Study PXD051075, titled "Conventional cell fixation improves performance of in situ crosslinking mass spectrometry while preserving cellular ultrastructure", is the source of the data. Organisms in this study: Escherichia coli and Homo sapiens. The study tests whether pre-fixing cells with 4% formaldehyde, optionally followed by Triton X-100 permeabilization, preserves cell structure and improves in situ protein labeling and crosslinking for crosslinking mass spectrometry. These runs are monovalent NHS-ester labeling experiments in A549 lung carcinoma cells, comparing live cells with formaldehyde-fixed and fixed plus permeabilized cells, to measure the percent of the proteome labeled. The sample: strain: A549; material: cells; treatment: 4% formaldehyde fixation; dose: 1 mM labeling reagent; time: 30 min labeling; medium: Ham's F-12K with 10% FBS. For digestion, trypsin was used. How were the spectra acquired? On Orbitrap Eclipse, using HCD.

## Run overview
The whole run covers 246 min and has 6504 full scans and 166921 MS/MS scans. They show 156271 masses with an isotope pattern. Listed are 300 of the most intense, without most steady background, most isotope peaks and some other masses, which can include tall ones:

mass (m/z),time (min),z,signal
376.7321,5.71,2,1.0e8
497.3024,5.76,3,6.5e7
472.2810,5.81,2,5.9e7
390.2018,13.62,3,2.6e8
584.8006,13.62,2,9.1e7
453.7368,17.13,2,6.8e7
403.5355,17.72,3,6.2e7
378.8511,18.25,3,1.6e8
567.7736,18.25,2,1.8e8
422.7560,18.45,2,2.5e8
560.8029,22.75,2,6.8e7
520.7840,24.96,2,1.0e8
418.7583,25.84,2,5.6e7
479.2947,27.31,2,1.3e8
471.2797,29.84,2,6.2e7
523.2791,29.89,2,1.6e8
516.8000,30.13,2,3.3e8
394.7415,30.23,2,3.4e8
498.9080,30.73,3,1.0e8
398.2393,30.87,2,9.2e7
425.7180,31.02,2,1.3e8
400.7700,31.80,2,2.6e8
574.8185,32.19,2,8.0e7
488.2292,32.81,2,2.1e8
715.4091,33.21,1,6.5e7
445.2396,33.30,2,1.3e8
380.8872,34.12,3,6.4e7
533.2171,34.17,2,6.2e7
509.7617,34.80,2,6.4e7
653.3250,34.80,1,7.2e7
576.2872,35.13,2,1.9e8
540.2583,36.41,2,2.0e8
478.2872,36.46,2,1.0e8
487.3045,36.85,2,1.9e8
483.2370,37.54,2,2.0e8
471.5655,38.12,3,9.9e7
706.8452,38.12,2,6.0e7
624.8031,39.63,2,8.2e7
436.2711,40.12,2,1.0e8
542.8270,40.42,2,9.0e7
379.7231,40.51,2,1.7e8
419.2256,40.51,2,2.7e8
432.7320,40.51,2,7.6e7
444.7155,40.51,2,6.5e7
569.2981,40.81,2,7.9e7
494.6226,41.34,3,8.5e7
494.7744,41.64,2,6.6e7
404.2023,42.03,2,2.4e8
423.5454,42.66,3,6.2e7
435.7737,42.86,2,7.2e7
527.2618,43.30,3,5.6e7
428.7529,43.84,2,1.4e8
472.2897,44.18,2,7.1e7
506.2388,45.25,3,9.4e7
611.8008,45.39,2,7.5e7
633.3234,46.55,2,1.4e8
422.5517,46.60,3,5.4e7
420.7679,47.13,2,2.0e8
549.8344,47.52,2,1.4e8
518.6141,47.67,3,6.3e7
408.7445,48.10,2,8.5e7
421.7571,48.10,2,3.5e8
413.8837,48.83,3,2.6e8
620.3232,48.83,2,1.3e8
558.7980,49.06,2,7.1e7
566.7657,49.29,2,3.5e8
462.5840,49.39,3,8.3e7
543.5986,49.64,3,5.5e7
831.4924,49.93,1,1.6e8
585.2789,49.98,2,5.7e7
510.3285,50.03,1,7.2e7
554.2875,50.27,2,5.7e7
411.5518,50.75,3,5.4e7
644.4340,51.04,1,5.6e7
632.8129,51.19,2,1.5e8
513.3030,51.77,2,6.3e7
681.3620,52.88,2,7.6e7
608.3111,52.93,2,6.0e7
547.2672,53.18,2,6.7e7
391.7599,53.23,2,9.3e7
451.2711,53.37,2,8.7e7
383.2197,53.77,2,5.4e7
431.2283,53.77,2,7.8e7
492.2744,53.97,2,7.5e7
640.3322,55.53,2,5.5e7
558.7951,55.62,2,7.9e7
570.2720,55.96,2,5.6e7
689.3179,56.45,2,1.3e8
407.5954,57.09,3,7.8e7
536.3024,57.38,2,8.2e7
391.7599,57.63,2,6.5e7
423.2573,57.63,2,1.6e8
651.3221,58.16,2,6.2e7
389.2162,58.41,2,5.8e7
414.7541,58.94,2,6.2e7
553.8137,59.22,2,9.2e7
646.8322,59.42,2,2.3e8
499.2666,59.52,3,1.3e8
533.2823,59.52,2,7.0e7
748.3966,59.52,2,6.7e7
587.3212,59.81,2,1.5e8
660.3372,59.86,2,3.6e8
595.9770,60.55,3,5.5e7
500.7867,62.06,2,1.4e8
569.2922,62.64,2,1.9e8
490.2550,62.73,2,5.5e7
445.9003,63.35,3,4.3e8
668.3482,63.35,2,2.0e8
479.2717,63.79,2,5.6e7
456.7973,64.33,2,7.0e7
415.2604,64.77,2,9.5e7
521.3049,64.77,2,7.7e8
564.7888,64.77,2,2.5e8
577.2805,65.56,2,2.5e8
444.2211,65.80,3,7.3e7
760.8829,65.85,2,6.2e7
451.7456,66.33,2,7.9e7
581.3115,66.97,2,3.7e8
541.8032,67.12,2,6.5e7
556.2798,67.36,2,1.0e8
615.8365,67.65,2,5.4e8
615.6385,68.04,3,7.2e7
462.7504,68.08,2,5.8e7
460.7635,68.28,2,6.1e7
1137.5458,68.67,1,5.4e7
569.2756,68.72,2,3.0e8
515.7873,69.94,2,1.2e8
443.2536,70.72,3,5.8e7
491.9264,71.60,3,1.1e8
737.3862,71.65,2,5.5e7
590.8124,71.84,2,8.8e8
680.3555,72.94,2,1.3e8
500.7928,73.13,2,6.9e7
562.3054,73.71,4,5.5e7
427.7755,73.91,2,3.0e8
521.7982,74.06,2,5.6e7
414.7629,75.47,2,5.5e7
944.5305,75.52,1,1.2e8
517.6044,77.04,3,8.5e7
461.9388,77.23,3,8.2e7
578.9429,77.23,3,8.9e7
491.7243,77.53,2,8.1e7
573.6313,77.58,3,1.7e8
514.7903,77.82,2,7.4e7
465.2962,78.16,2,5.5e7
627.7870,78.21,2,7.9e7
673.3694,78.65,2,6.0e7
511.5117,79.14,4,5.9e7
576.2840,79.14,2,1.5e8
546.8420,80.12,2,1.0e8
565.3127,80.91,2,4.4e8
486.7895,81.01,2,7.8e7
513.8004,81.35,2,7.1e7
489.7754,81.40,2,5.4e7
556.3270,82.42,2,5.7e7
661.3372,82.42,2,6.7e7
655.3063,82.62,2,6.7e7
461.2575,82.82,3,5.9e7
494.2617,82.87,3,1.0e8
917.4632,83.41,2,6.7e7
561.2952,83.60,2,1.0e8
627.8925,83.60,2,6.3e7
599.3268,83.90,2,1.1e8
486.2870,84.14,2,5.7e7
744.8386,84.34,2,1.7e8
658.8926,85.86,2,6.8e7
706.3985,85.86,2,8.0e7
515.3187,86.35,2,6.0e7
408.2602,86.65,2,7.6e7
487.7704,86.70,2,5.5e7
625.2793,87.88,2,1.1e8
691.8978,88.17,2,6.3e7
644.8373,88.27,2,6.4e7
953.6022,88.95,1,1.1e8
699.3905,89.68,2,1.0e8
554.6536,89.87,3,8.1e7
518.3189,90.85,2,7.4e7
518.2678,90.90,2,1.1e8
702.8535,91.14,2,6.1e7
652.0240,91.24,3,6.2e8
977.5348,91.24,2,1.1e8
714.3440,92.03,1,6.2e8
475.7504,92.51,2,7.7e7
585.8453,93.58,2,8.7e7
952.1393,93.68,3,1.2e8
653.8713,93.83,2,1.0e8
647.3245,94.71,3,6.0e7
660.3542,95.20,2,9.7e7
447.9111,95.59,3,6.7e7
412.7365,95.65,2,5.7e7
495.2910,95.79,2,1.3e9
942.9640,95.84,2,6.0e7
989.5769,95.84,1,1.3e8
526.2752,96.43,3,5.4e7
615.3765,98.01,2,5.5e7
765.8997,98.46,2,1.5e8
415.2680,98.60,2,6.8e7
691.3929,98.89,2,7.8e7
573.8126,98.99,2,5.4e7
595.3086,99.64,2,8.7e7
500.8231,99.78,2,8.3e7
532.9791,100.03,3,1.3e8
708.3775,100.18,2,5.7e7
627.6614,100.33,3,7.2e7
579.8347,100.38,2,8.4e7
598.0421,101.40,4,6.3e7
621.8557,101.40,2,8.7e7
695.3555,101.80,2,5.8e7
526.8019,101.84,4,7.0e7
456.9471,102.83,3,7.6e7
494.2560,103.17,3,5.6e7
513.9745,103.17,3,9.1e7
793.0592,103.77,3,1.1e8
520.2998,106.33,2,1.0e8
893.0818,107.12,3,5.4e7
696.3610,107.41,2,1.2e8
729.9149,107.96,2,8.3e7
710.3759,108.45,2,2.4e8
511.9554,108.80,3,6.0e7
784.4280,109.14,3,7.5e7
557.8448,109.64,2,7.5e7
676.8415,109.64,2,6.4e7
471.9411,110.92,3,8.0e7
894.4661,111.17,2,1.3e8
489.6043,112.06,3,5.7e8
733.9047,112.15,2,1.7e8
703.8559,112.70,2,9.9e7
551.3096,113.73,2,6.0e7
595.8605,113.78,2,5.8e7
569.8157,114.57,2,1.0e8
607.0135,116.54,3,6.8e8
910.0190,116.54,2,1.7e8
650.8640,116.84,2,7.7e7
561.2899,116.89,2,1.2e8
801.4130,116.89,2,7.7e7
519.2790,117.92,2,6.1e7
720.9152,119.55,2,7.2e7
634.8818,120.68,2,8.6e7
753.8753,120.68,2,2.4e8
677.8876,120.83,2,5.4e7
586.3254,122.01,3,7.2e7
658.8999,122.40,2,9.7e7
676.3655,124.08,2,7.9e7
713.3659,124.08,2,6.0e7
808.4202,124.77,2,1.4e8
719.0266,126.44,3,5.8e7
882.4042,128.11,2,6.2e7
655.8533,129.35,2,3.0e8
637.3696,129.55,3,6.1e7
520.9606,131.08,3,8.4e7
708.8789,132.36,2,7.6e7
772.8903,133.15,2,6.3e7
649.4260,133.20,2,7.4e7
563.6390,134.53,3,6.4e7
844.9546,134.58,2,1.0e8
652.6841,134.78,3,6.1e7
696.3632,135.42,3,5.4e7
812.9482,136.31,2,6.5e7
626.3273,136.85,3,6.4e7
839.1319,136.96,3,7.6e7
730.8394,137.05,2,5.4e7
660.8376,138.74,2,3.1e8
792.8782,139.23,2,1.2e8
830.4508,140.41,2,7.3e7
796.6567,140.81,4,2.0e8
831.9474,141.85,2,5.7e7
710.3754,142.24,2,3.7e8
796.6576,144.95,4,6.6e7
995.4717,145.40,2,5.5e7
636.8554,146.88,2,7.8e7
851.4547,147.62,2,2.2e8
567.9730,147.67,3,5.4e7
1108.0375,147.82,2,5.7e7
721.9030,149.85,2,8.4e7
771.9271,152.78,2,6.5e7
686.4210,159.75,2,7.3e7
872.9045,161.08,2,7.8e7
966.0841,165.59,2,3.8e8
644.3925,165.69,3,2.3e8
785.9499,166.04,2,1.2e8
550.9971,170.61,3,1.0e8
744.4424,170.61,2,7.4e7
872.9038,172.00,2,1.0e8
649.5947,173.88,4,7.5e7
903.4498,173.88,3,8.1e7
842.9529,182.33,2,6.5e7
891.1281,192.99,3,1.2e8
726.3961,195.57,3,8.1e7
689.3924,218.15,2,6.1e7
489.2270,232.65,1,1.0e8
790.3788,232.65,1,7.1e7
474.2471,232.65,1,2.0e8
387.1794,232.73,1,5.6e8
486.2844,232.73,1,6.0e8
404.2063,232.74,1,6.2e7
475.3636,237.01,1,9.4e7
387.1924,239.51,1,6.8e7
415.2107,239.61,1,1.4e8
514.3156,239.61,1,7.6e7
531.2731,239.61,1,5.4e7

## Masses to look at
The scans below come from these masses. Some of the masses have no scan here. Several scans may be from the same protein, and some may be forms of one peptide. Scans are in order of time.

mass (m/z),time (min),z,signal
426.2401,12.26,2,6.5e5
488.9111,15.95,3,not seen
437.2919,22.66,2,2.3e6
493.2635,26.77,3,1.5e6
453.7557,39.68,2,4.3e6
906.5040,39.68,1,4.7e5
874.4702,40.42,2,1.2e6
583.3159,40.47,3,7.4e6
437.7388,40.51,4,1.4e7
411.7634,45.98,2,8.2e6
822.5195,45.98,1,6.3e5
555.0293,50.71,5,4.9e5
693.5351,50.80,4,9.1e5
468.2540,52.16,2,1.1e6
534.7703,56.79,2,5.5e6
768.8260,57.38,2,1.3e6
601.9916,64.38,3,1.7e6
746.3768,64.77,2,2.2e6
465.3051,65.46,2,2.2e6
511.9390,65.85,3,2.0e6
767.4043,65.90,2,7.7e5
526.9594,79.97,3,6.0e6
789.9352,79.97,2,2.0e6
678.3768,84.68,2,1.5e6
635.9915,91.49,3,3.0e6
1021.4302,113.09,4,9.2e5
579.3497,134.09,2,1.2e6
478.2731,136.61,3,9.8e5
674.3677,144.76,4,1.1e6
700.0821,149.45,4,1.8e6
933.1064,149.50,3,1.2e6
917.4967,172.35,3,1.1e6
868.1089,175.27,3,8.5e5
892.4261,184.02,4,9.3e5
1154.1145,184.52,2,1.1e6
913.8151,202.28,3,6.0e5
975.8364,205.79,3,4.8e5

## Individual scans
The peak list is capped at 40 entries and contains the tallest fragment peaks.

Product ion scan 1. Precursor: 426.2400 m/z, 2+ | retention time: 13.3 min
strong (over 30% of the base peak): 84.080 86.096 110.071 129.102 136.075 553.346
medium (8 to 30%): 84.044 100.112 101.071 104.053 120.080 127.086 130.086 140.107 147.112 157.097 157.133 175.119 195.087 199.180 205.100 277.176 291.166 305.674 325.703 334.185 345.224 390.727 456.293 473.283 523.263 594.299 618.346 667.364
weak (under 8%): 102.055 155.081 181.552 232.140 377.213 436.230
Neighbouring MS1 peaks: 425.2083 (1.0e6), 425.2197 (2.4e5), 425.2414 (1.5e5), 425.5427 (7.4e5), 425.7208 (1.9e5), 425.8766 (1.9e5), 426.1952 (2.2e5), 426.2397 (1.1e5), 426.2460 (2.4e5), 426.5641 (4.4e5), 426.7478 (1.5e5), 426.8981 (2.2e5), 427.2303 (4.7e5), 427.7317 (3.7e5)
Interpreted peaks:
175.119: y1
277.176: y4^2+
325.703: y5^2+
456.293: y3
553.346: y4
Ranking:
1. SGGPPPK[+56.0262]R (prob. 40%)
2. other (prob. 60%)
Source protein: RNA-binding motif protein, X chromosome (RBMX, P38159), if the peptide is right

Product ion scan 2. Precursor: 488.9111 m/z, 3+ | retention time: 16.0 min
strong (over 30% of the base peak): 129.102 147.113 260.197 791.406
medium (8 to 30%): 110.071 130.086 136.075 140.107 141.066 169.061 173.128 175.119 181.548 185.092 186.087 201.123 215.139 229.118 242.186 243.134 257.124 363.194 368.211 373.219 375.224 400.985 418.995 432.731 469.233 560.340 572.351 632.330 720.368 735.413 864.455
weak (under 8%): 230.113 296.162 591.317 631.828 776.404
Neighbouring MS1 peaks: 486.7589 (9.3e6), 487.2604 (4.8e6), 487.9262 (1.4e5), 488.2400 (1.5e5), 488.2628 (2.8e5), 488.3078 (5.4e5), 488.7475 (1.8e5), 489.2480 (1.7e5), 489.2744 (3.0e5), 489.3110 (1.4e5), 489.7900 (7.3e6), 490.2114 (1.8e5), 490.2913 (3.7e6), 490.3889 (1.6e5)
Interpreted peaks: nothing assigned
Ranking: unidentified

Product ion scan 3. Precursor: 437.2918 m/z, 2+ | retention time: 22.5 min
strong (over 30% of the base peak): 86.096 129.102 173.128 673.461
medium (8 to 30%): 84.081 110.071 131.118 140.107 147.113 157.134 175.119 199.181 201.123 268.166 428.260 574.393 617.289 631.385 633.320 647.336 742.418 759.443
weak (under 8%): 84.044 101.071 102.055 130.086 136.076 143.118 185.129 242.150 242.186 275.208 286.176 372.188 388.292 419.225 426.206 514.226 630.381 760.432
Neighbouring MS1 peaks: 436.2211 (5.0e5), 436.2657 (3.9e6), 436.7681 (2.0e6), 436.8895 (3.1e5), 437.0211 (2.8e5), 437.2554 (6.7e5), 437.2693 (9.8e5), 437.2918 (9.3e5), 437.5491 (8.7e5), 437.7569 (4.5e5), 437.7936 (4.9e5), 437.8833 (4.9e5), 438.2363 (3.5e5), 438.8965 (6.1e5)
Interpreted peaks:
84.081: Imm-K-NH3
86.096: Imm-L/I
129.102: y1-H2O
130.086: y1-NH3
147.113: y1
173.128: a2
201.123: b2
242.186: internal-LK
268.166: internal-VVS-H2O
275.208: y2
286.176: internal-VVS
388.292: y3
574.393: y5
673.461: y6
Ranking:
1. TVVSVLKK (prob. 99%)
Source protein: Polypeptide N-acetylgalactosaminyltransferase 2 (GALNT2, Q10471)

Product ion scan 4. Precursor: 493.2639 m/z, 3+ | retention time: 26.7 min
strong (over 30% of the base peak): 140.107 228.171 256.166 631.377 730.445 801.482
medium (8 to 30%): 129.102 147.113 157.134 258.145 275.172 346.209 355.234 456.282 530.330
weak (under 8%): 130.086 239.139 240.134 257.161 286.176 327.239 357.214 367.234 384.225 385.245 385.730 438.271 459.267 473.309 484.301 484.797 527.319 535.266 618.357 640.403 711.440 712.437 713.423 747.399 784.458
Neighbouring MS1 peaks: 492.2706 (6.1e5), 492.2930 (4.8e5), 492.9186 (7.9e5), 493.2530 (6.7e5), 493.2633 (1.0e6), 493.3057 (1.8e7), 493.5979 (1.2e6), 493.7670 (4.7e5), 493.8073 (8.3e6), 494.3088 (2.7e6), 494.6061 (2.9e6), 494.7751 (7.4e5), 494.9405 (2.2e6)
Interpreted peaks:
257.161: y4-H2O^2+
618.357: y5
747.399: y6
Ranking:
1. NKFNQVESDKLR (prob. 60%)
2. EKDKLSHIHDQK (prob. 15%)
3. other (prob. 25%)
Source protein: Polypeptide N-acetylgalactosaminyltransferase 2 (GALNT2, Q10471), if the peptide is right

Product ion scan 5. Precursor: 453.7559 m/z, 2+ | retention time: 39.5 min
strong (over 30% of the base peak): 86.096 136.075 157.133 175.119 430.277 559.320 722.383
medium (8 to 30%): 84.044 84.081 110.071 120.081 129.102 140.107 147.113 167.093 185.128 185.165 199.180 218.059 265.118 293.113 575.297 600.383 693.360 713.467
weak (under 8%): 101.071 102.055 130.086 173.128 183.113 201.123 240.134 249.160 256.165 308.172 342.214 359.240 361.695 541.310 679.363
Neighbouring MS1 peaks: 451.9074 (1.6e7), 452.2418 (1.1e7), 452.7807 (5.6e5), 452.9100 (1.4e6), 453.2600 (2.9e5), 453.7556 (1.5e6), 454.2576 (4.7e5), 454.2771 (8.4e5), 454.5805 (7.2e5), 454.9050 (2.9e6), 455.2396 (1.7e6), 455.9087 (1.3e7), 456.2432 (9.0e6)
Interpreted peaks:
84.044: Imm-E-H2O
86.096: Imm-L/I
102.055: Imm-E
136.075: Imm-Y
157.133: a2
175.119: y1
185.128: b2
256.165: internal-AK[+56.0262]
265.118: internal-YE-CO
293.113: internal-YE
342.214: y2-NH3
359.240: y2
361.695: y5^2+
430.277: y3
541.310: y4-H2O
559.320: y4
722.383: y5
Ranking:
1. ALYEAK[+56.0262]R (prob. 90%)
Source protein: Integrin alpha-3 (ITGA3, P26006) (or a close relative)

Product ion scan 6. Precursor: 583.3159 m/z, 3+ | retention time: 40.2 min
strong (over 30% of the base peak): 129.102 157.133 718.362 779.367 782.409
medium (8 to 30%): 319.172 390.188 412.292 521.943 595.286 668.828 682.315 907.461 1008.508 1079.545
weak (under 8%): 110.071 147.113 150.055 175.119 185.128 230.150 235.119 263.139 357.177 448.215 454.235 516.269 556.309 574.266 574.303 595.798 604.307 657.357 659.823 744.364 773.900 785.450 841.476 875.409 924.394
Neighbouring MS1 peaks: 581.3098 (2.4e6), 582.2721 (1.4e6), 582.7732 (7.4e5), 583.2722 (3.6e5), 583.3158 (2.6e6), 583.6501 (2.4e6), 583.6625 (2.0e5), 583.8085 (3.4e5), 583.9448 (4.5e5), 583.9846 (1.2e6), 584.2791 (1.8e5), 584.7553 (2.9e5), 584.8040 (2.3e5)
Interpreted peaks:
157.133: a2
175.119: y1
185.128: b2
230.150: internal-TK
319.172: y3
357.177: internal-VEQ
390.188: y7^2+
412.292: b4
448.215: y4
454.235: y8^2+
521.943: y14^3+
595.286: y5
595.798: y11-NH3^2+
604.307: y11^2+
659.823: y12-H2O^2+
668.828: y12^2+
682.315: y6
718.362: y13^2+
773.900: y14-NH3^2+
779.367: y7
782.409: y14^2+
841.476: b8
907.461: y8
1008.508: y9
1079.545: y10
Ranking:
1. AIKVEQATKPSFESGR (prob. 99%)
Source protein: RNA-binding motif protein, X chromosome (RBMX, P38159)

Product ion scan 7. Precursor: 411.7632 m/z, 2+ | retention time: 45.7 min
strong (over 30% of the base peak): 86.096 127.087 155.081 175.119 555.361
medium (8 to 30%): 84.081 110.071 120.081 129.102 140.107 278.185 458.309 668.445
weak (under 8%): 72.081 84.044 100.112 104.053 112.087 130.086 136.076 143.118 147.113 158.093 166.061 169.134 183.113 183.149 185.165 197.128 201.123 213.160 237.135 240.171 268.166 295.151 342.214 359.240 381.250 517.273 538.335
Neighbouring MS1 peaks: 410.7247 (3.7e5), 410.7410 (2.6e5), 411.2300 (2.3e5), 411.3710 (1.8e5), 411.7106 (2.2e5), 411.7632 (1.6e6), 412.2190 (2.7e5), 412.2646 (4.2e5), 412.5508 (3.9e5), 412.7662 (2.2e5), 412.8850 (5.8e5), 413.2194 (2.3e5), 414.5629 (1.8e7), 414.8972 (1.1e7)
Interpreted peaks:
72.081: Imm-V
86.096: Imm-L/I
112.087: Imm-R-NH3
127.087: a2
155.081: b2
158.093: y1-NH3
169.134: internal-PV-CO
175.119: y1
197.128: internal-PV
240.171: a3
268.166: b3
278.185: y4^2+
342.214: y2-NH3
359.240: y2
381.250: internal-PVK[+56.0262]
458.309: y3
538.335: y4-NH3
555.361: y4
668.445: y5
Ranking:
1. GPLPVK[+56.0262]R (prob. 90%)
Source protein: RNA-binding motif protein, X chromosome (RBMX, P38159) (or a close relative)

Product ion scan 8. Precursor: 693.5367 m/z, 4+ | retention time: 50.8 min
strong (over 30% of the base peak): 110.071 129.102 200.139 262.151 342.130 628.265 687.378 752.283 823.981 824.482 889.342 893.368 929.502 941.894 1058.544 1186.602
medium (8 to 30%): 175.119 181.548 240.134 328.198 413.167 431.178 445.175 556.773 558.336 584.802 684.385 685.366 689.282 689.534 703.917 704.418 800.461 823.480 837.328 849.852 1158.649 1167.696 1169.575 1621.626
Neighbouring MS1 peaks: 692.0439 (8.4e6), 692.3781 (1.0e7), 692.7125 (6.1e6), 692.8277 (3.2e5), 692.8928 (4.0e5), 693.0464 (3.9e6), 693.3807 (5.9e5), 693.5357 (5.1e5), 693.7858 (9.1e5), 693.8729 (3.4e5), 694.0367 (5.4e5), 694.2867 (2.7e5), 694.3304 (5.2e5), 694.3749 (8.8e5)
Interpreted peaks:
110.071: Imm-H
175.119: y1
262.151: y2
445.175: b7^2+
628.265: y17^3+
689.282: prec-NH3^4+
689.534: prec-NH3^4+ isotope
752.283: b6
837.328: b22^3+
849.852: y15^2+
889.342: b7
893.368: y16^2+
941.894: y17^2+
Ranking:
1. DRDYSDHPSGGSYRDSYESYGN[+0.9840]SR (prob. 90%)
Source protein: RNA-binding motif protein, X chromosome (RBMX, P38159) (or a close relative)

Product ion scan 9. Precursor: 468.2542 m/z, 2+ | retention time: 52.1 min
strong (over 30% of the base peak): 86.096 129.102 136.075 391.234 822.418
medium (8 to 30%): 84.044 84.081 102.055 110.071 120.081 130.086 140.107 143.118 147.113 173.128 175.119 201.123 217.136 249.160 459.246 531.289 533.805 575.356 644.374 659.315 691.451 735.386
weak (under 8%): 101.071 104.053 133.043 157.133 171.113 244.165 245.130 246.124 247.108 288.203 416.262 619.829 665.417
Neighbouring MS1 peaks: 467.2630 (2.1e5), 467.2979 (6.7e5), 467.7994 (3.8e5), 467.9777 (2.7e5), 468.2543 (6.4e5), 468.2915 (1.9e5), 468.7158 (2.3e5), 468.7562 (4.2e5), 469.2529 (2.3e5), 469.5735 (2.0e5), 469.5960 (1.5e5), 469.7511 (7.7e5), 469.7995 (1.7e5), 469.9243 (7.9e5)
Interpreted peaks:
84.081: Imm-K-NH3
86.096: Imm-L/I
120.081: Imm-F
129.102: y1-H2O
130.086: y1-NH3
133.043: Imm-C(cam)
147.113: y1
173.128: a2
201.123: b2
245.130: internal-PF
391.234: y3
459.246: prec-H2O^2+
575.356: y4
735.386: y5
822.418: y6
Ranking:
1. LSC[+57.0215]K[+56.0262]PFK (prob. 85%)
2. other (prob. 15%)
Source protein: Polypeptide N-acetylgalactosaminyltransferase 2 (GALNT2, Q10471)

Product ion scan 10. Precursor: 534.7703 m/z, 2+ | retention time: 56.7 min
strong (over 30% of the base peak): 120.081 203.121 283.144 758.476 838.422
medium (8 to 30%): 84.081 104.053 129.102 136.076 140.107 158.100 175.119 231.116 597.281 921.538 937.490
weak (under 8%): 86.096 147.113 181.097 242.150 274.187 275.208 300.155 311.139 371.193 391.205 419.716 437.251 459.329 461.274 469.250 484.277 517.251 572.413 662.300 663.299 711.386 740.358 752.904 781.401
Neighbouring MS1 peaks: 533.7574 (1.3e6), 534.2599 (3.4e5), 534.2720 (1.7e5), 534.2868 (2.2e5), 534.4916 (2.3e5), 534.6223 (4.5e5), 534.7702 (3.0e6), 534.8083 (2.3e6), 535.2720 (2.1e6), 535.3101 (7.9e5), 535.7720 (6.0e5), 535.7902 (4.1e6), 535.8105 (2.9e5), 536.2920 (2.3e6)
Interpreted peaks:
104.053: Imm-M
136.076: Imm-Y
175.119: y1
203.121: a2
231.116: b2
242.150: internal-GK[+56.0262]
274.187: y2
391.205: y5^2+
419.716: y6^2+
437.251: y3
469.250: y7^2+
597.281: y4
781.401: y5
838.422: y6
937.490: y7
Ranking:
1. MVGK[+56.0262]C[+57.0215]YVR (prob. 90%)
Source protein: Integrin alpha-3 (ITGA3, P26006)

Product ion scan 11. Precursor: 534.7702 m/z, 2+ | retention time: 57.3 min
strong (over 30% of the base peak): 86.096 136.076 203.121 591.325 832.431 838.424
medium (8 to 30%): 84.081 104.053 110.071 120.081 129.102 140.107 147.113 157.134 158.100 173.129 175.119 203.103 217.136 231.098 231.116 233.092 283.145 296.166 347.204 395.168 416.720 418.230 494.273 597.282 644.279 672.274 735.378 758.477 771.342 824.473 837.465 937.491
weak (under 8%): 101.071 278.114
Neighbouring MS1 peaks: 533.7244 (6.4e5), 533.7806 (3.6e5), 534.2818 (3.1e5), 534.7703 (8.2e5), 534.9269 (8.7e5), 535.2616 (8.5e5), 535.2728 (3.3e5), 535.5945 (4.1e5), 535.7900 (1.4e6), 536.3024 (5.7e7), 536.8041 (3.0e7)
Same precursor as scan 10. The peaks in common include that scan's b2, y1, y4, y6 and y7.
Interpreted peaks:
104.053: Imm-M
136.076: Imm-Y
175.119: y1
203.121: a2
231.116: b2
597.282: y4
838.424: y6
937.491: y7
Ranking:
1. MVGK[+56.0262]C[+57.0215]YVR (prob. 90%)
Source protein: Integrin alpha-3 (ITGA3, P26006)

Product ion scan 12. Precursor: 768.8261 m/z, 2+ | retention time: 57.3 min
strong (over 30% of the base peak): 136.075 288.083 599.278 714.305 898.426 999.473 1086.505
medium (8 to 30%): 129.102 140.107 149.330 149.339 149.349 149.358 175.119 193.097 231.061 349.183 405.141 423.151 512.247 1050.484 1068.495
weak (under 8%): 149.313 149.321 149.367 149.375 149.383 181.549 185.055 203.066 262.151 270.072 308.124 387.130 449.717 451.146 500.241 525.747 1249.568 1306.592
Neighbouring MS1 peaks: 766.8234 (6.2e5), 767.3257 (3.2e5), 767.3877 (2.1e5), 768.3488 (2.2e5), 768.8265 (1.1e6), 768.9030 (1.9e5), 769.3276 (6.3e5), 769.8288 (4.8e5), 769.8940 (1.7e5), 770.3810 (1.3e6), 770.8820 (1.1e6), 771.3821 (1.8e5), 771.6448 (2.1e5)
Interpreted peaks:
136.075: Imm-Y
175.119: y1
203.066: a2
231.061: b2
262.151: y2
270.072: b3-H2O
288.083: b3
308.124: internal-GYS
349.183: y3
423.151: a4
449.717: y7^2+
451.146: b4
500.241: y8^2+
512.247: y4
599.278: y5
714.305: y6
898.426: y7
999.473: y8
1068.495: y9-H2O
1086.505: y9
1249.568: y10
1306.592: y11
Ranking:
1. DDGYSTK[+56.0262]DSYSSR (prob. 90%)
Source protein: RNA-binding motif protein, X chromosome (RBMX, P38159) (or a close relative)

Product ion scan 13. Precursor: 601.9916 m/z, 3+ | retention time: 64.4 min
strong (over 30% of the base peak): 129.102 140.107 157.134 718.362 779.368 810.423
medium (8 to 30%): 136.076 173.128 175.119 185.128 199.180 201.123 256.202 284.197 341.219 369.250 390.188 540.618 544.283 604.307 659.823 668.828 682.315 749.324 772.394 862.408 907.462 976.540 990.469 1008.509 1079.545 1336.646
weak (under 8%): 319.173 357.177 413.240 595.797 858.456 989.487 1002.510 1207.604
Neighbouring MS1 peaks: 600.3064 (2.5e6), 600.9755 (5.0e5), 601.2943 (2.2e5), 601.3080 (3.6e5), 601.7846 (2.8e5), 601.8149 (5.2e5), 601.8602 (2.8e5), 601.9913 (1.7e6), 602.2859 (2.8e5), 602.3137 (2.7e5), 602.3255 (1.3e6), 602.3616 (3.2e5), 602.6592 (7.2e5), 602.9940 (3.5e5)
Against scan 6, the neutral mass is about 56.03 Da heavier. Recurring here: scan 6's y7, y7^2+, y8, y9, y10, y11^2+, y12^2+ and y13^2+. Shifted by that mass, divided by the ion's charge: scan 6's y14^2+ to 810.423, y14^3+ to 540.618.
Interpreted peaks:
157.134: a2
175.119: y1
185.128: b2
256.202: internal-K[+56.0262]V-CO
284.197: internal-K[+56.0262]V
319.173: y3
357.177: internal-VEQ
369.250: b3
390.188: y7^2+
413.240: internal-K[+56.0262]VE
540.618: y14^3+
595.797: y11-NH3^2+
604.307: y11^2+
659.823: y12-H2O^2+
668.828: y12^2+
682.315: y6
718.362: y13^2+
779.368: y7
810.423: y14^2+
858.456: y15-NH3^2+
907.462: y8
1008.509: y9
1079.545: y10
1207.604: y11
1336.646: y12
Ranking:
1. AIK[+56.0262]VEQATKPSFESGR (prob. 90%)
Source protein: RNA-binding motif protein, X chromosome (RBMX, P38159)

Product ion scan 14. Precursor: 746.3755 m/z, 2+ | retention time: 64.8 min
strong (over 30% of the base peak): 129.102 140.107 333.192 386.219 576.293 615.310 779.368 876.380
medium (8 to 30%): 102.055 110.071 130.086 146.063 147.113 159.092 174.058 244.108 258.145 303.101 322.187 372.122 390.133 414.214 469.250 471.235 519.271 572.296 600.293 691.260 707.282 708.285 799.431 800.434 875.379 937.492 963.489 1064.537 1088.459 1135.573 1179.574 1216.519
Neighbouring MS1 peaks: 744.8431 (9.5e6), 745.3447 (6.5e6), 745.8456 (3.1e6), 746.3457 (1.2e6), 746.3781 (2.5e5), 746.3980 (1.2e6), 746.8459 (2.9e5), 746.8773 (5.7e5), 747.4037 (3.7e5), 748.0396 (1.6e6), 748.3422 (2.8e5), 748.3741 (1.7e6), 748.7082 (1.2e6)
Interpreted peaks:
102.055: Imm-E
779.368: y7
963.489: y8
1064.537: y9
1135.573: y10
Ranking:
1. VEQATK[+56.0262]PSFESGR (prob. 40%)
2. other (prob. 60%)
Source protein: RNA-binding motif protein, X chromosome (RBMX, P38159), if the peptide is right

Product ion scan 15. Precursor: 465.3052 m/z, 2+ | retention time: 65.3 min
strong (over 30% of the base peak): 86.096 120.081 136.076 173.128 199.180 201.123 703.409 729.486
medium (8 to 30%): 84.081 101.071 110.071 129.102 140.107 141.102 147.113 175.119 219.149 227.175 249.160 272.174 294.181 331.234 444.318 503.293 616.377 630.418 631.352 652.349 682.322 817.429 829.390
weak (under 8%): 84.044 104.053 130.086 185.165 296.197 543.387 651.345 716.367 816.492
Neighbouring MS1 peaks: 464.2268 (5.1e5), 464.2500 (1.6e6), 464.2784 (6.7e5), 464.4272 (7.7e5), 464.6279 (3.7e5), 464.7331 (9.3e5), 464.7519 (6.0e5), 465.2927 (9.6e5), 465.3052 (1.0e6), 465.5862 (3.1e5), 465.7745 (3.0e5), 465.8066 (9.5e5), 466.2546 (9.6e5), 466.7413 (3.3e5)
Compared with scan 3, the neutral mass is about 56.03 Da heavier. Recurring here: scan 3's b2 and y1. Shifted by that mass: that scan's y2 to 331.234, y3 to 444.318, y5 to 630.418, y6 to 729.486.
Interpreted peaks:
84.081: Imm-K-NH3
86.096: Imm-L/I
129.102: y1-H2O
130.086: y1-NH3
147.113: y1
173.128: a2
201.123: b2
331.234: y2
444.318: y3
543.387: y4
630.418: y5
729.486: y6
Ranking:
1. TVVSVLK[+56.0262]K (prob. 90%)
Source protein: Polypeptide N-acetylgalactosaminyltransferase 2 (GALNT2, Q10471)

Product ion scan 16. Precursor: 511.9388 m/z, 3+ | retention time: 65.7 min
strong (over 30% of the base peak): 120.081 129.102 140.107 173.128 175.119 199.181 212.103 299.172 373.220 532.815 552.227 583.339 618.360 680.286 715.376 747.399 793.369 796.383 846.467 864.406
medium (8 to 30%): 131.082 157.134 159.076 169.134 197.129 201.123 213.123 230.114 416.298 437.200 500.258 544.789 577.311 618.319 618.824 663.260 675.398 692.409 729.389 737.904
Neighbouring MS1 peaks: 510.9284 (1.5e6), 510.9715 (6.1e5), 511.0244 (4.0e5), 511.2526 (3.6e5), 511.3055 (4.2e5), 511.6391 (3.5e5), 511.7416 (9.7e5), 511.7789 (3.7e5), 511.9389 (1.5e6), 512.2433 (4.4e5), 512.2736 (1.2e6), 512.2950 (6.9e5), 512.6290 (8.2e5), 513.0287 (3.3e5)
Interpreted peaks:
120.081: Imm-F
175.119: y1
299.172: b2
416.298: y3
544.789: y9^2+
618.319: y10^2+
618.360: y5
618.824: y10^2+ isotope
729.389: y6-H2O
747.399: y6
846.467: y7
Ranking:
1. NK[+56.0262]FNQVESDKLR (prob. 90%)
Source protein: Polypeptide N-acetylgalactosaminyltransferase 2 (GALNT2, Q10471)

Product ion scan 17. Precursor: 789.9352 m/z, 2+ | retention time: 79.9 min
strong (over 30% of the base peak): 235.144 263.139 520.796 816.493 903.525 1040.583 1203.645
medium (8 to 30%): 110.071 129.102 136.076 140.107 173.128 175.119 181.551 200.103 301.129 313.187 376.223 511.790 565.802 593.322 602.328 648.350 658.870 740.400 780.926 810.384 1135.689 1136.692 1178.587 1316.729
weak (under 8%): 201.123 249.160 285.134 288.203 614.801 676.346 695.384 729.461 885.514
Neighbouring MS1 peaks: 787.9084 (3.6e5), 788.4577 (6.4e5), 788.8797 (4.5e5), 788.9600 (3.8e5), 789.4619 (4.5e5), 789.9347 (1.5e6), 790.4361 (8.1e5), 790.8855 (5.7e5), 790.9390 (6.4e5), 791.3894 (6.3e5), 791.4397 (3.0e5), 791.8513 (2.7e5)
Interpreted peaks:
110.071: Imm-H
136.076: Imm-Y
175.119: y1
235.144: a2
263.139: b2
288.203: y2
301.129: internal-YH
376.223: b3
511.790: y9-H2O^2+
520.796: y9^2+
593.322: y10-H2O^2+
602.328: y10^2+
648.350: a5
658.870: y11^2+
676.346: b5
729.461: y6
740.400: y12^2+
780.926: prec-H2O^2+
816.493: y7
885.514: y8-H2O
903.525: y8
1040.583: y9
1178.587: b10
1203.645: y10
1316.729: y11
Ranking:
1. VYIYHSSSK[+56.0262]GLLR (prob. 85%)
2. other (prob. 15%)
Source protein: Integrin alpha-3 (ITGA3, P26006)

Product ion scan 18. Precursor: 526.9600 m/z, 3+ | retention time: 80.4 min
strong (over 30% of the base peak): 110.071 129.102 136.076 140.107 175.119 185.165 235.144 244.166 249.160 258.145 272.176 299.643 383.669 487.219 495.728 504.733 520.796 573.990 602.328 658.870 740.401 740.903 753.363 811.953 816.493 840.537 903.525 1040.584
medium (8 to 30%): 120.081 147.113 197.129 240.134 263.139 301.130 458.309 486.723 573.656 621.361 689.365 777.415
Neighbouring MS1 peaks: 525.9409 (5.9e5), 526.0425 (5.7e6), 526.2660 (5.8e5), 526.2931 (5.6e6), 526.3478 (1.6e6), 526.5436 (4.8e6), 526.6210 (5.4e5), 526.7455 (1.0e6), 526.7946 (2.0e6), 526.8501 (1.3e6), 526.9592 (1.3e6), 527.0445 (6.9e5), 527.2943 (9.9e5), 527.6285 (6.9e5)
The same neutral mass as scan 17, at another charge and at about the same time. The peaks in common include that scan's y1, y7, y8, y9, y9^2+, y10^2+, y11^2+ and y12^2+.
Interpreted peaks:
110.071: Imm-H
136.076: Imm-Y
175.119: y1
235.144: a2
263.139: b2
458.309: y4
520.796: y9^2+
602.328: y10^2+
658.870: y11^2+
740.401: y12^2+
740.903: y12^2+ isotope
816.493: y7
903.525: y8
1040.584: y9
Ranking:
1. VYIYHSSSK[+56.0262]GLLR (prob. 75%)
2. other (prob. 25%)
Source protein: Integrin alpha-3 (ITGA3, P26006), if the peptide is right

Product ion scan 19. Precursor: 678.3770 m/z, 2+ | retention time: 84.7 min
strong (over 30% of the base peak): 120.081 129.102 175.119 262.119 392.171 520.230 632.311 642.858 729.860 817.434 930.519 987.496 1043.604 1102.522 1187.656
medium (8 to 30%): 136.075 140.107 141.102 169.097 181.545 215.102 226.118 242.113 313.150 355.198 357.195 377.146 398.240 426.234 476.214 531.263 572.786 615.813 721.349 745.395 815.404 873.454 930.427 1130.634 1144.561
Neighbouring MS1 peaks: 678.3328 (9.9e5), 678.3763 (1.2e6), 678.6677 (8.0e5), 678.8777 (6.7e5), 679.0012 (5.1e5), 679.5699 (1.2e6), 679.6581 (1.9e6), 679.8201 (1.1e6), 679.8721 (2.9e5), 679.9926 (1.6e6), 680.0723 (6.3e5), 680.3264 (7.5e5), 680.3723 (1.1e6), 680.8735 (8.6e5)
Interpreted peaks:
141.102: a2
169.097: b2
175.119: y1
226.118: b3
242.113: internal-PGS
313.150: b4
355.198: internal-PGSL
392.171: y3
398.240: a5
426.234: b5
520.230: y4
642.858: y11^2+
817.434: y6
930.519: y7
1043.604: y8
1130.634: y9
1187.656: y10
Ranking:
1. APGSLIK[+56.0262]LQGC[+57.0215]R (prob. 90%)
Source protein: Polypeptide N-acetylgalactosaminyltransferase 2 (GALNT2, Q10471)

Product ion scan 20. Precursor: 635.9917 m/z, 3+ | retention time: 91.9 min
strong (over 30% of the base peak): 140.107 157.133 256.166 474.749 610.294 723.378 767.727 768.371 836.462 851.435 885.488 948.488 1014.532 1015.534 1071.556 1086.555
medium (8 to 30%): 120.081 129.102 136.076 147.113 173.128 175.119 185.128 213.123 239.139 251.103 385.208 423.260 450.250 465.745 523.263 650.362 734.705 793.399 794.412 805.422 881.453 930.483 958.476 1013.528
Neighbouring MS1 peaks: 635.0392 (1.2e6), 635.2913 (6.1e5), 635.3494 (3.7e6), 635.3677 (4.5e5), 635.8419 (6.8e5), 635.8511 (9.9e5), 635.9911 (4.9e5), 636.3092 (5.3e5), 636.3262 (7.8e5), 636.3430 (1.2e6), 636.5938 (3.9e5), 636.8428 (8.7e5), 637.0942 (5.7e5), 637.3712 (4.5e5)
Interpreted peaks:
120.081: Imm-F
136.076: Imm-Y
157.133: a1
175.119: y1
450.250: b3
465.745: y10-H2O^2+
474.749: y10^2+
650.362: y6
793.399: b6-H2O
794.412: y8
851.435: y9
930.483: y10-H2O
948.488: y10
958.476: b7
Ranking:
1. K[+56.0262]QHPYTFPGGSGTVFAR (prob. 30%)
2. [+56.0262]-KQHPYTFPGGSGTVFAR (prob. 5%)
3. other (prob. 65%)
Source protein: Polypeptide N-acetylgalactosaminyltransferase 2 (GALNT2, Q10471), if the peptide is right

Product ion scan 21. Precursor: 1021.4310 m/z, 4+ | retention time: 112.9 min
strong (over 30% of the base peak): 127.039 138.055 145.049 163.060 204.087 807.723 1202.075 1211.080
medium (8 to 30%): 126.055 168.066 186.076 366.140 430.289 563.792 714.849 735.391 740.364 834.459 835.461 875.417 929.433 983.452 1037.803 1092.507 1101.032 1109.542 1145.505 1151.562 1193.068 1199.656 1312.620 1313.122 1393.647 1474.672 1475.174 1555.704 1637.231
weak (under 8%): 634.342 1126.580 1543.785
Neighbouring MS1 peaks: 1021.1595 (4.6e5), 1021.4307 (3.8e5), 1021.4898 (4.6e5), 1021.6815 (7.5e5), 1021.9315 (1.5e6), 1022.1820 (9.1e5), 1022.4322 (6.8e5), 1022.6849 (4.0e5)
Interpreted peaks: nothing assigned
Ranking: unidentified

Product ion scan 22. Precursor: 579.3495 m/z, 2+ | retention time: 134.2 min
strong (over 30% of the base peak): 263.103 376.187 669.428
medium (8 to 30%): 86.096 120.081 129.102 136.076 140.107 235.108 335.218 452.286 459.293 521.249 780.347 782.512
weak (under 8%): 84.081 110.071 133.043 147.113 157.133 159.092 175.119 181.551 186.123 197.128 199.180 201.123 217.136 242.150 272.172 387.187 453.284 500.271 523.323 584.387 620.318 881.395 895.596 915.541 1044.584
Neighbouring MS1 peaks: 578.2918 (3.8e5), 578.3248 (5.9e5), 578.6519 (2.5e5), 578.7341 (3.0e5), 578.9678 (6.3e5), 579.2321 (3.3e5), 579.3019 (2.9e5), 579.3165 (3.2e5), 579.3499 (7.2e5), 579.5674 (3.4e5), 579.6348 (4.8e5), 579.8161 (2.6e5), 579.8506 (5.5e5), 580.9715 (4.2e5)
Interpreted peaks:
84.081: Imm-K-NH3
86.096: Imm-L/I
120.081: Imm-F
129.102: y1-H2O
147.113: y1
201.123: y2-NH3
235.108: a2
242.150: internal-GK[+56.0262]
263.103: b2
335.218: y6^2+
376.187: b3
452.286: internal-PIGK[+56.0262]
459.293: y4
523.323: internal-PIGK[+56.0262]A
669.428: y6
782.512: y7
895.596: y8
Ranking:
1. DFLIPIGK[+56.0262]AK (prob. 90%)
Source protein: Pyruvate dehydrogenase E1 component subunit beta, mitochondrial (PDHB, P11177)

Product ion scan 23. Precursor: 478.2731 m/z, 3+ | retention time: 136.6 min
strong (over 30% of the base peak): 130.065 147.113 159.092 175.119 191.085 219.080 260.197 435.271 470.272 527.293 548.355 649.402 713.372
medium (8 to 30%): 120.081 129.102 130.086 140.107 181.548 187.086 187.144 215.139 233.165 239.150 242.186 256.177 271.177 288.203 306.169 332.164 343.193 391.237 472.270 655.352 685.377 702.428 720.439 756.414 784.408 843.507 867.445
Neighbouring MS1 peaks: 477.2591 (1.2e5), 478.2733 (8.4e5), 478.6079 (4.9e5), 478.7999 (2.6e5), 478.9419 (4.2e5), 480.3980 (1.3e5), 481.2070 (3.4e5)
Interpreted peaks:
120.081: b2-NH3^2+
159.092: Imm-W
175.119: y1
187.144: internal-TL-CO
215.139: internal-TL
239.150: b2-NH3
256.177: b2
271.177: y2-NH3
288.203: y2
435.271: y3
470.272: b4
472.270: prec-H2O^3+
527.293: b5
548.355: y4
649.402: y5
685.377: a6
702.428: y6-H2O
713.372: b6
720.439: y6
756.414: a7
784.408: b7
867.445: b8-H2O
Ranking:
1. VRVN[+0.9840]GWATLFLR (prob. 98%)
Source protein: Integrin alpha-3 (ITGA3, P26006)

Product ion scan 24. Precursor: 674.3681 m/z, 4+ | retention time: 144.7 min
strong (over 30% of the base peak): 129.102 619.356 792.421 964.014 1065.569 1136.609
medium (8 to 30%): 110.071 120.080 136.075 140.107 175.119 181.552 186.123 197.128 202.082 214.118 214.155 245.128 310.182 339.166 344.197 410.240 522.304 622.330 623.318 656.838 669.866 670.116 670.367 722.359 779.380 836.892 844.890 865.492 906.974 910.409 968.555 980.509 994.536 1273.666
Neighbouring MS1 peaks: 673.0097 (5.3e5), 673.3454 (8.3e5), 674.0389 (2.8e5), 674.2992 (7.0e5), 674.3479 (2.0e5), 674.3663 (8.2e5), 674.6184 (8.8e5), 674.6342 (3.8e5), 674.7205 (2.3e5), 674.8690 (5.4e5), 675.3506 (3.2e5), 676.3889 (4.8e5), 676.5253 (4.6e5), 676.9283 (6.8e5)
Interpreted peaks:
110.071: Imm-H
120.080: Imm-F
175.119: y1
186.123: internal-NV-CO
197.128: internal-VP
214.118: internal-NV
214.155: a2
245.128: internal-PF
310.182: y5^2+
339.166: b3-NH3
344.197: internal-PFV
410.240: internal-VPNV
522.304: y4
619.356: y5
622.330: b6-H2O
623.318: b6-NH3
669.866: prec-H2O^4+
670.116: prec-NH3^4+
670.367: prec-NH3^4+ isotope
792.421: y14^2+
865.492: b8
906.974: b17-NH3^2+
964.014: y17^2+
980.509: b18-NH3^2+
994.536: y8
1065.569: y9
1136.609: y10
1273.666: y11
Ranking:
1. QLNVNAKPFVPNVHAAEFVPSFLR (prob. 90%)
Source protein: Isoform 2 of Eukaryotic peptide chain release factor GTP-binding subunit ERF3A (GSPT1, P15170-2) (or a close relative)

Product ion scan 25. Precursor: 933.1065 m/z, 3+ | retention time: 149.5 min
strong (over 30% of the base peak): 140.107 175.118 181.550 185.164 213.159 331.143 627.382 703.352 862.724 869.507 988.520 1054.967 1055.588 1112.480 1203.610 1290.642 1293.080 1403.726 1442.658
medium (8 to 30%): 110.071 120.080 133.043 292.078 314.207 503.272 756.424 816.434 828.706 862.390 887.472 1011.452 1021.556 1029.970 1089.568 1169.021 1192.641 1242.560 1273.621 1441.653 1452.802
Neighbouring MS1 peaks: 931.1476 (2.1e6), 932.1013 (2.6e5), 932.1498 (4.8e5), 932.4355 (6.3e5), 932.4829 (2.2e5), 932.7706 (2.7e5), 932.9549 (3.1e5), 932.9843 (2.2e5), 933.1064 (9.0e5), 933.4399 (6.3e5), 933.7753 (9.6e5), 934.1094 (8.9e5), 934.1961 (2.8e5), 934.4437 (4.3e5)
Interpreted peaks:
110.071: Imm-H
120.080: Imm-F
133.043: Imm-C(cam)
175.118: y1
185.164: a2
213.159: b2
314.207: b3
627.382: y5
756.424: y6
828.706: y19^3+
862.390: y20^3+
862.724: y20^3+ isotope
869.507: y7
1011.452: y15^2+
1054.967: y16^2+
1055.588: y8
1112.480: y17^2+
1169.021: y18^2+
1192.641: y9
1242.560: y19^2+
1293.080: y20^2+
Ranking:
1. VLTFLDSHC[+57.0215]EC[+57.0215]NEHWLEPLLER (prob. 99%)
Source protein: Polypeptide N-acetylgalactosaminyltransferase 2 (GALNT2, Q10471)

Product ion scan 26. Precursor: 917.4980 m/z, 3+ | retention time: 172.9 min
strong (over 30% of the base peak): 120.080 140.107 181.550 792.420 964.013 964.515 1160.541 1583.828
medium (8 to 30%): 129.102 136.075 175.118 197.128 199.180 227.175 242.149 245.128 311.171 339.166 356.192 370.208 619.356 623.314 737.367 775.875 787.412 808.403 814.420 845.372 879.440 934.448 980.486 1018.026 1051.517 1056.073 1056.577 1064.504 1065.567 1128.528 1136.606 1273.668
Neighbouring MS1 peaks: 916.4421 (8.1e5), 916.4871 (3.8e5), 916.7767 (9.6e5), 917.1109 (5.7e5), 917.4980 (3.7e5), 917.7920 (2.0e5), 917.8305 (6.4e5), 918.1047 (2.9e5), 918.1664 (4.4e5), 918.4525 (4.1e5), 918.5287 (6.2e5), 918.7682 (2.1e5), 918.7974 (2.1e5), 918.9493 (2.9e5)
Interpreted peaks:
120.080: Imm-F
175.118: y1
242.149: b2
311.171: internal-VPN
339.166: b3-NH3
356.192: b3
370.208: internal-NAK[+56.0262]
619.356: y5
623.314: b6-NH3
792.420: y14^2+
964.013: y17^2+
964.515: y17^2+ isotope
1056.073: y18^2+
1056.577: y18^2+ isotope
1065.567: y9
1136.606: y10
1273.668: y11
1583.828: y14
Ranking:
1. QLNVNAK[+56.0262]PFVPNVHAAEFVPSFLR (prob. 40%)
2. other (prob. 60%)
Source protein: Isoform 2 of Eukaryotic peptide chain release factor GTP-binding subunit ERF3A (GSPT1, P15170-2) (or a close relative), if the peptide is right

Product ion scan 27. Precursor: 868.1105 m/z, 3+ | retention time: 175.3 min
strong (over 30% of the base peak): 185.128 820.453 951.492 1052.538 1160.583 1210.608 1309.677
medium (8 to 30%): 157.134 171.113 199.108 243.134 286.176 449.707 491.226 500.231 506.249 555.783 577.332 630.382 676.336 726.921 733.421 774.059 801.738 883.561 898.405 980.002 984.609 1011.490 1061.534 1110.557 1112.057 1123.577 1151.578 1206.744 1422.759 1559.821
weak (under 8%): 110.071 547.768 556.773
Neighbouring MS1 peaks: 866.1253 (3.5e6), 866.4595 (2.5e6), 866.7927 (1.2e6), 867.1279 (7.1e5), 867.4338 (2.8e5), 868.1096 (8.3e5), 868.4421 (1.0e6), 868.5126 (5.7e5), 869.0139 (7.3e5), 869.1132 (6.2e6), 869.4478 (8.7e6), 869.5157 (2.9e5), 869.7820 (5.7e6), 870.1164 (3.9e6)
Interpreted peaks:
185.128: y1-H2O
243.134: b2
630.382: y5
984.609: y9
1422.759: y13-H2O
Ranking:
1. EIILVDDYSNDPEDGALLGKIEK[+56.0262] (prob. 30%)
2. other (prob. 70%)
Source protein: Polypeptide N-acetylgalactosaminyltransferase 2 (GALNT2, Q10471), if the peptide is right

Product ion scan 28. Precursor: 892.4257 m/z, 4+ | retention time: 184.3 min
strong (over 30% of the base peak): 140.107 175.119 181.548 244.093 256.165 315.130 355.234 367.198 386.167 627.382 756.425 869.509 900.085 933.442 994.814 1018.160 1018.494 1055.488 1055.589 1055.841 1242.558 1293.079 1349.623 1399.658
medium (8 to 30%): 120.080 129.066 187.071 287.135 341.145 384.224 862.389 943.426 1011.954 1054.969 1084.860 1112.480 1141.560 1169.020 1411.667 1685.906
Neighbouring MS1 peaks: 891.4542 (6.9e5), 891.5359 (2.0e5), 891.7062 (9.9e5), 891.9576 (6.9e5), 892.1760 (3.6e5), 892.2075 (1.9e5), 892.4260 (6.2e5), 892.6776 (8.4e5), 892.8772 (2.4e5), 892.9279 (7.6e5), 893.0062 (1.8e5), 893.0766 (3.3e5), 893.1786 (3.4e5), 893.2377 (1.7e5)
Against scan 25, this peptide measures about 769.38 Da heavier. Shared peaks include that scan's y7, y8, y16^2+, y17^2+, y18^2+, y19^2+, y20^2+ and y20^3+.
Interpreted peaks:
120.080: Imm-F
129.066: b2
175.119: y1
187.071: internal-AD
244.093: b3
287.135: y2-NH3
315.130: b4
386.167: b5
627.382: y5
756.425: y6
862.389: y20^3+
869.509: y7
900.085: y21^3+
994.814: y23^3+
1018.494: y24^3+
1054.969: y16^2+
1055.589: y8
1084.860: y26^3+
1112.480: y17^2+
1169.020: y18^2+
1242.558: y19^2+
1293.079: y20^2+
1349.623: y21^2+
Ranking:
1. GADAAQAK[+57.0215]VLTFLDSHC[+57.0215]EC[+57.0215]NEHWLEPLLER (prob. 70%)
2. other (prob. 30%)
Source protein: Polypeptide N-acetylgalactosaminyltransferase 2 (GALNT2, Q10471), if the peptide is right

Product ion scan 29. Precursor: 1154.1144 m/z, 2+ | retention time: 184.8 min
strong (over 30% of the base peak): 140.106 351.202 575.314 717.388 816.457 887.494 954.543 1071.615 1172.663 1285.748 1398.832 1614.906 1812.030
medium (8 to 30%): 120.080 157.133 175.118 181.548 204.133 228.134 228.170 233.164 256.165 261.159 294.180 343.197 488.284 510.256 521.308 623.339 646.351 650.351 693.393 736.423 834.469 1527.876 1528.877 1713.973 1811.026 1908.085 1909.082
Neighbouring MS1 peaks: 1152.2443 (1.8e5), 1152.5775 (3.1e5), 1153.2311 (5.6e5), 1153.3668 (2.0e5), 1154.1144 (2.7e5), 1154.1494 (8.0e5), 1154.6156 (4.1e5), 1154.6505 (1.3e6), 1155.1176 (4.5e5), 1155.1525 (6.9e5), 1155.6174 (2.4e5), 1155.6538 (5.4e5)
Interpreted peaks:
120.080: Imm-F
204.133: y2
233.164: a2
261.159: b2
351.202: y3
488.284: b5
521.308: y5
650.351: y6
816.457: b8
834.469: y8
Ranking:
1. LFIGGLNTETNEK[+56.0262]ALEAVFGK (prob. 35%)
2. other (prob. 65%)
Source protein: RNA-binding motif protein, X chromosome (RBMX, P38159), if the peptide is right

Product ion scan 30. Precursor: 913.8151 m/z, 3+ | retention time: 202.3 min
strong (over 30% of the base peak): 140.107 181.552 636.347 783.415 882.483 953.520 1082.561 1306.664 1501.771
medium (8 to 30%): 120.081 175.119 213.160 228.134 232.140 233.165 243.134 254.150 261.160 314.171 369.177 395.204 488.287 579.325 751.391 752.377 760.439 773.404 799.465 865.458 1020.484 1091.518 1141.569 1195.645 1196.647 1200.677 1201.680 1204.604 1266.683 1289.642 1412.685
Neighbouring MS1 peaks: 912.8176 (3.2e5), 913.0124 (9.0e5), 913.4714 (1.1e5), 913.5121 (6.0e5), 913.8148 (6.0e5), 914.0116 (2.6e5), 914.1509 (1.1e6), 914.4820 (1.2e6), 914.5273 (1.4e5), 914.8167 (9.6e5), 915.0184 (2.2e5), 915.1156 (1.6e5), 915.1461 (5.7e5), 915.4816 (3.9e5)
Interpreted peaks:
120.081: Imm-F
175.119: y1
228.134: internal-LN
232.140: y2
233.165: a2
243.134: internal-LE
261.160: b2
314.171: internal-EK[+56.0262]
395.204: y3
488.287: b5
579.325: y4
636.347: y5
783.415: y6
865.458: y7-NH3
882.483: y7
953.520: y8
1082.561: y9
1195.645: y10
1196.647: y10 isotope
1266.683: y11
1289.642: b12
Ranking:
1. LFIGGLNTETNEK[+56.0262]ALEAVFGK[+56.0262]YGR (prob. 90%)
Source protein: RNA-binding motif protein, X chromosome (RBMX, P38159)

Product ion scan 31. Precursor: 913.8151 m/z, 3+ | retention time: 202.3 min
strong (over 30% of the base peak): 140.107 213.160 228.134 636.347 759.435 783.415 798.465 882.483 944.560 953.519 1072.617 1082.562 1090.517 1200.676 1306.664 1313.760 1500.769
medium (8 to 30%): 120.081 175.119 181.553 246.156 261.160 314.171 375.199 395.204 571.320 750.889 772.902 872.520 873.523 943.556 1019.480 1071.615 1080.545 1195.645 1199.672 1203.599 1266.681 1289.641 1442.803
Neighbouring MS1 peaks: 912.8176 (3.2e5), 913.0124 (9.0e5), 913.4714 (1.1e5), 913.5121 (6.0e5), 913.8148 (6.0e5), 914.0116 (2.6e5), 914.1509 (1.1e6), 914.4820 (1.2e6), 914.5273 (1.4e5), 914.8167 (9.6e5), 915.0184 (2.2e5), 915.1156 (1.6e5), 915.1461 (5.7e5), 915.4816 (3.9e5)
Interpreted peaks:
120.081: Imm-F
175.119: y1
228.134: internal-LN
261.160: b2
314.171: internal-EK[+56.0262]
395.204: y3
636.347: y5
772.902: b14^2+
783.415: y6
882.483: y7
953.519: y8
1082.562: y9
1195.645: y10
1266.681: y11
1289.641: b12
Ranking:
1. LFIGGLNTETNEK[+56.0262]ALEAVFGK[+56.0262]YGR (prob. 40%)
2. other (prob. 60%)
Source protein: RNA-binding motif protein, X chromosome (RBMX, P38159), if the peptide is right

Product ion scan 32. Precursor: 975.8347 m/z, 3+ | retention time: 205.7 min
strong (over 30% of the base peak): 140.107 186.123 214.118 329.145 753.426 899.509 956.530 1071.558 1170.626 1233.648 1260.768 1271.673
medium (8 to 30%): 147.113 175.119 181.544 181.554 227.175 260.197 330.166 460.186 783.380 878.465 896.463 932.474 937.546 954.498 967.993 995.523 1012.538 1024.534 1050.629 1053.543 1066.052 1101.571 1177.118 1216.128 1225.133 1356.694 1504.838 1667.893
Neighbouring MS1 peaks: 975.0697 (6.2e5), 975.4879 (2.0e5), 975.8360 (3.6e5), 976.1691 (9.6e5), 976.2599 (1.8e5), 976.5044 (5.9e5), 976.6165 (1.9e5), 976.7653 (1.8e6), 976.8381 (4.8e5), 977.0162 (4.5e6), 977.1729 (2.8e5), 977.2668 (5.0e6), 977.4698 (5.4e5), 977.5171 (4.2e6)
Interpreted peaks:
147.113: y1
186.123: a2
214.118: b2
227.175: internal-IL
260.197: y2
329.145: b3
330.166: internal-LSE
460.186: b4
753.426: y6
937.546: y7
954.498: y15-NH3^2+
1012.538: y16^2+
1050.629: y8
1177.118: y19^2+
1260.768: y10
1356.694: y22^2+
1504.838: y12
1667.893: y13
Ranking:
1. NVDMLSELVQEYDEPILK[+56.0262]HLQDIK (prob. 90%)
Source protein: Nucleosome assembly protein 1-like 4 (NAP1L4, Q99733)

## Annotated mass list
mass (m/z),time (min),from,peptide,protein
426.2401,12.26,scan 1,SGGPPPK[+56.0262]R (only a guess),"RBMX, if the peptide is right"
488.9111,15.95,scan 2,no label,-
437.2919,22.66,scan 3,TVVSVLKK,GALNT2
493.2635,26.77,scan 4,NKFNQVESDKLR (uncertain),"GALNT2, if the peptide is right"
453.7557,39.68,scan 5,ALYEAK[+56.0262]R,ITGA3 (or a close relative)
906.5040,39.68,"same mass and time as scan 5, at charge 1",ALYEAK[+56.0262]R,ITGA3 (or a close relative)
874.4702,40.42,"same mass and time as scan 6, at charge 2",AIKVEQATKPSFESGR,RBMX
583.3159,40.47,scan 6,AIKVEQATKPSFESGR,RBMX
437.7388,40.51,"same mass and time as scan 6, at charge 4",AIKVEQATKPSFESGR,RBMX
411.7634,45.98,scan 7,GPLPVK[+56.0262]R,RBMX (or a close relative)
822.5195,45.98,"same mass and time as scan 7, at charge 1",GPLPVK[+56.0262]R,RBMX (or a close relative)
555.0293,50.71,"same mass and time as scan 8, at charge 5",DRDYSDHPSGGSYRDSYESYGN[+0.9840]SR,RBMX (or a close relative)
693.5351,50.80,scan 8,DRDYSDHPSGGSYRDSYESYGN[+0.9840]SR,RBMX (or a close relative)
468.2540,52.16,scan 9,LSC[+57.0215]K[+56.0262]PFK,GALNT2
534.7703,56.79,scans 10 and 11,MVGK[+56.0262]C[+57.0215]YVR,ITGA3
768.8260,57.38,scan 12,DDGYSTK[+56.0262]DSYSSR,RBMX (or a close relative)
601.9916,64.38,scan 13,AIK[+56.0262]VEQATKPSFESGR,RBMX
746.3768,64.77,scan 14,VEQATK[+56.0262]PSFESGR (only a guess),"RBMX, if the peptide is right"
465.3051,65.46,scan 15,TVVSVLK[+56.0262]K,GALNT2
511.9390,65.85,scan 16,NK[+56.0262]FNQVESDKLR,GALNT2
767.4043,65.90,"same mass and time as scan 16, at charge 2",NK[+56.0262]FNQVESDKLR,GALNT2
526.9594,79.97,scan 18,VYIYHSSSK[+56.0262]GLLR (uncertain),"ITGA3, if the peptide is right"
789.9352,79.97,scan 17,VYIYHSSSK[+56.0262]GLLR,ITGA3
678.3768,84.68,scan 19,APGSLIK[+56.0262]LQGC[+57.0215]R,GALNT2
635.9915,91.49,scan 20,K[+56.0262]QHPYTFPGGSGTVFAR (only a guess),"GALNT2, if the peptide is right"
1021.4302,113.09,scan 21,no label,-
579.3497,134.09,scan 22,DFLIPIGK[+56.0262]AK,PDHB
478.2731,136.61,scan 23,VRVN[+0.9840]GWATLFLR,ITGA3
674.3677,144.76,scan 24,QLNVNAKPFVPNVHAAEFVPSFLR,GSPT1 (or a close relative)
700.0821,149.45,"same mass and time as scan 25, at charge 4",VLTFLDSHC[+57.0215]EC[+57.0215]NEHWLEPLLER,GALNT2
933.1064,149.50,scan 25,VLTFLDSHC[+57.0215]EC[+57.0215]NEHWLEPLLER,GALNT2
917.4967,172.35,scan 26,QLNVNAK[+56.0262]PFVPNVHAAEFVPSFLR (only a guess),"GSPT1 (or a close relative), if the peptide is right"
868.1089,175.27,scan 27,EIILVDDYSNDPEDGALLGKIEK[+56.0262] (only a guess),"GALNT2, if the peptide is right"
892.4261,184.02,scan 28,GADAAQAK[+57.0215]VLTFLDSHC[+57.0215]EC[+57.0215]NEHWLEPLLER (uncertain),"GALNT2, if the peptide is right"
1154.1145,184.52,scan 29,LFIGGLNTETNEK[+56.0262]ALEAVFGK (only a guess),"RBMX, if the peptide is right"
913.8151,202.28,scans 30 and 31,LFIGGLNTETNEK[+56.0262]ALEAVFGK[+56.0262]YGR,RBMX
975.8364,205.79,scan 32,NVDMLSELVQEYDEPILK[+56.0262]HLQDIK,NAP1L4

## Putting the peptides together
- Scans 3, 9, 15, 16, 19 and 25: 5 peptides of Polypeptide N-acetylgalactosaminyltransferase 2 (GALNT2, Q10471). These scans cover residues 102-113, 155-162, 219-240, 421-427 and 503-514 of its 571 residues. Scans 4, 20, 27 and 28 may belong here too.
- Scans 5, 10, 11, 17 and 23: 4 peptides of Integrin alpha-3 (ITGA3, P26006). These scans cover residues 158-165, 399-411, 948-959 and 1026-1032 of its 1051 residues. 1 of the peptides could also come from a close relative. Scan 18 may belong here too.
- Scans 6, 7, 8, 12, 13 and 30: 5 peptides of RNA-binding motif protein, X chromosome (RBMX, P38159). These scans cover residues 10-33, 78-93, 145-151, 211-223 and 269-292 of its 391 residues. 3 of the peptides could also come from a close relative. Scans 1, 14, 29 and 31 may belong here too.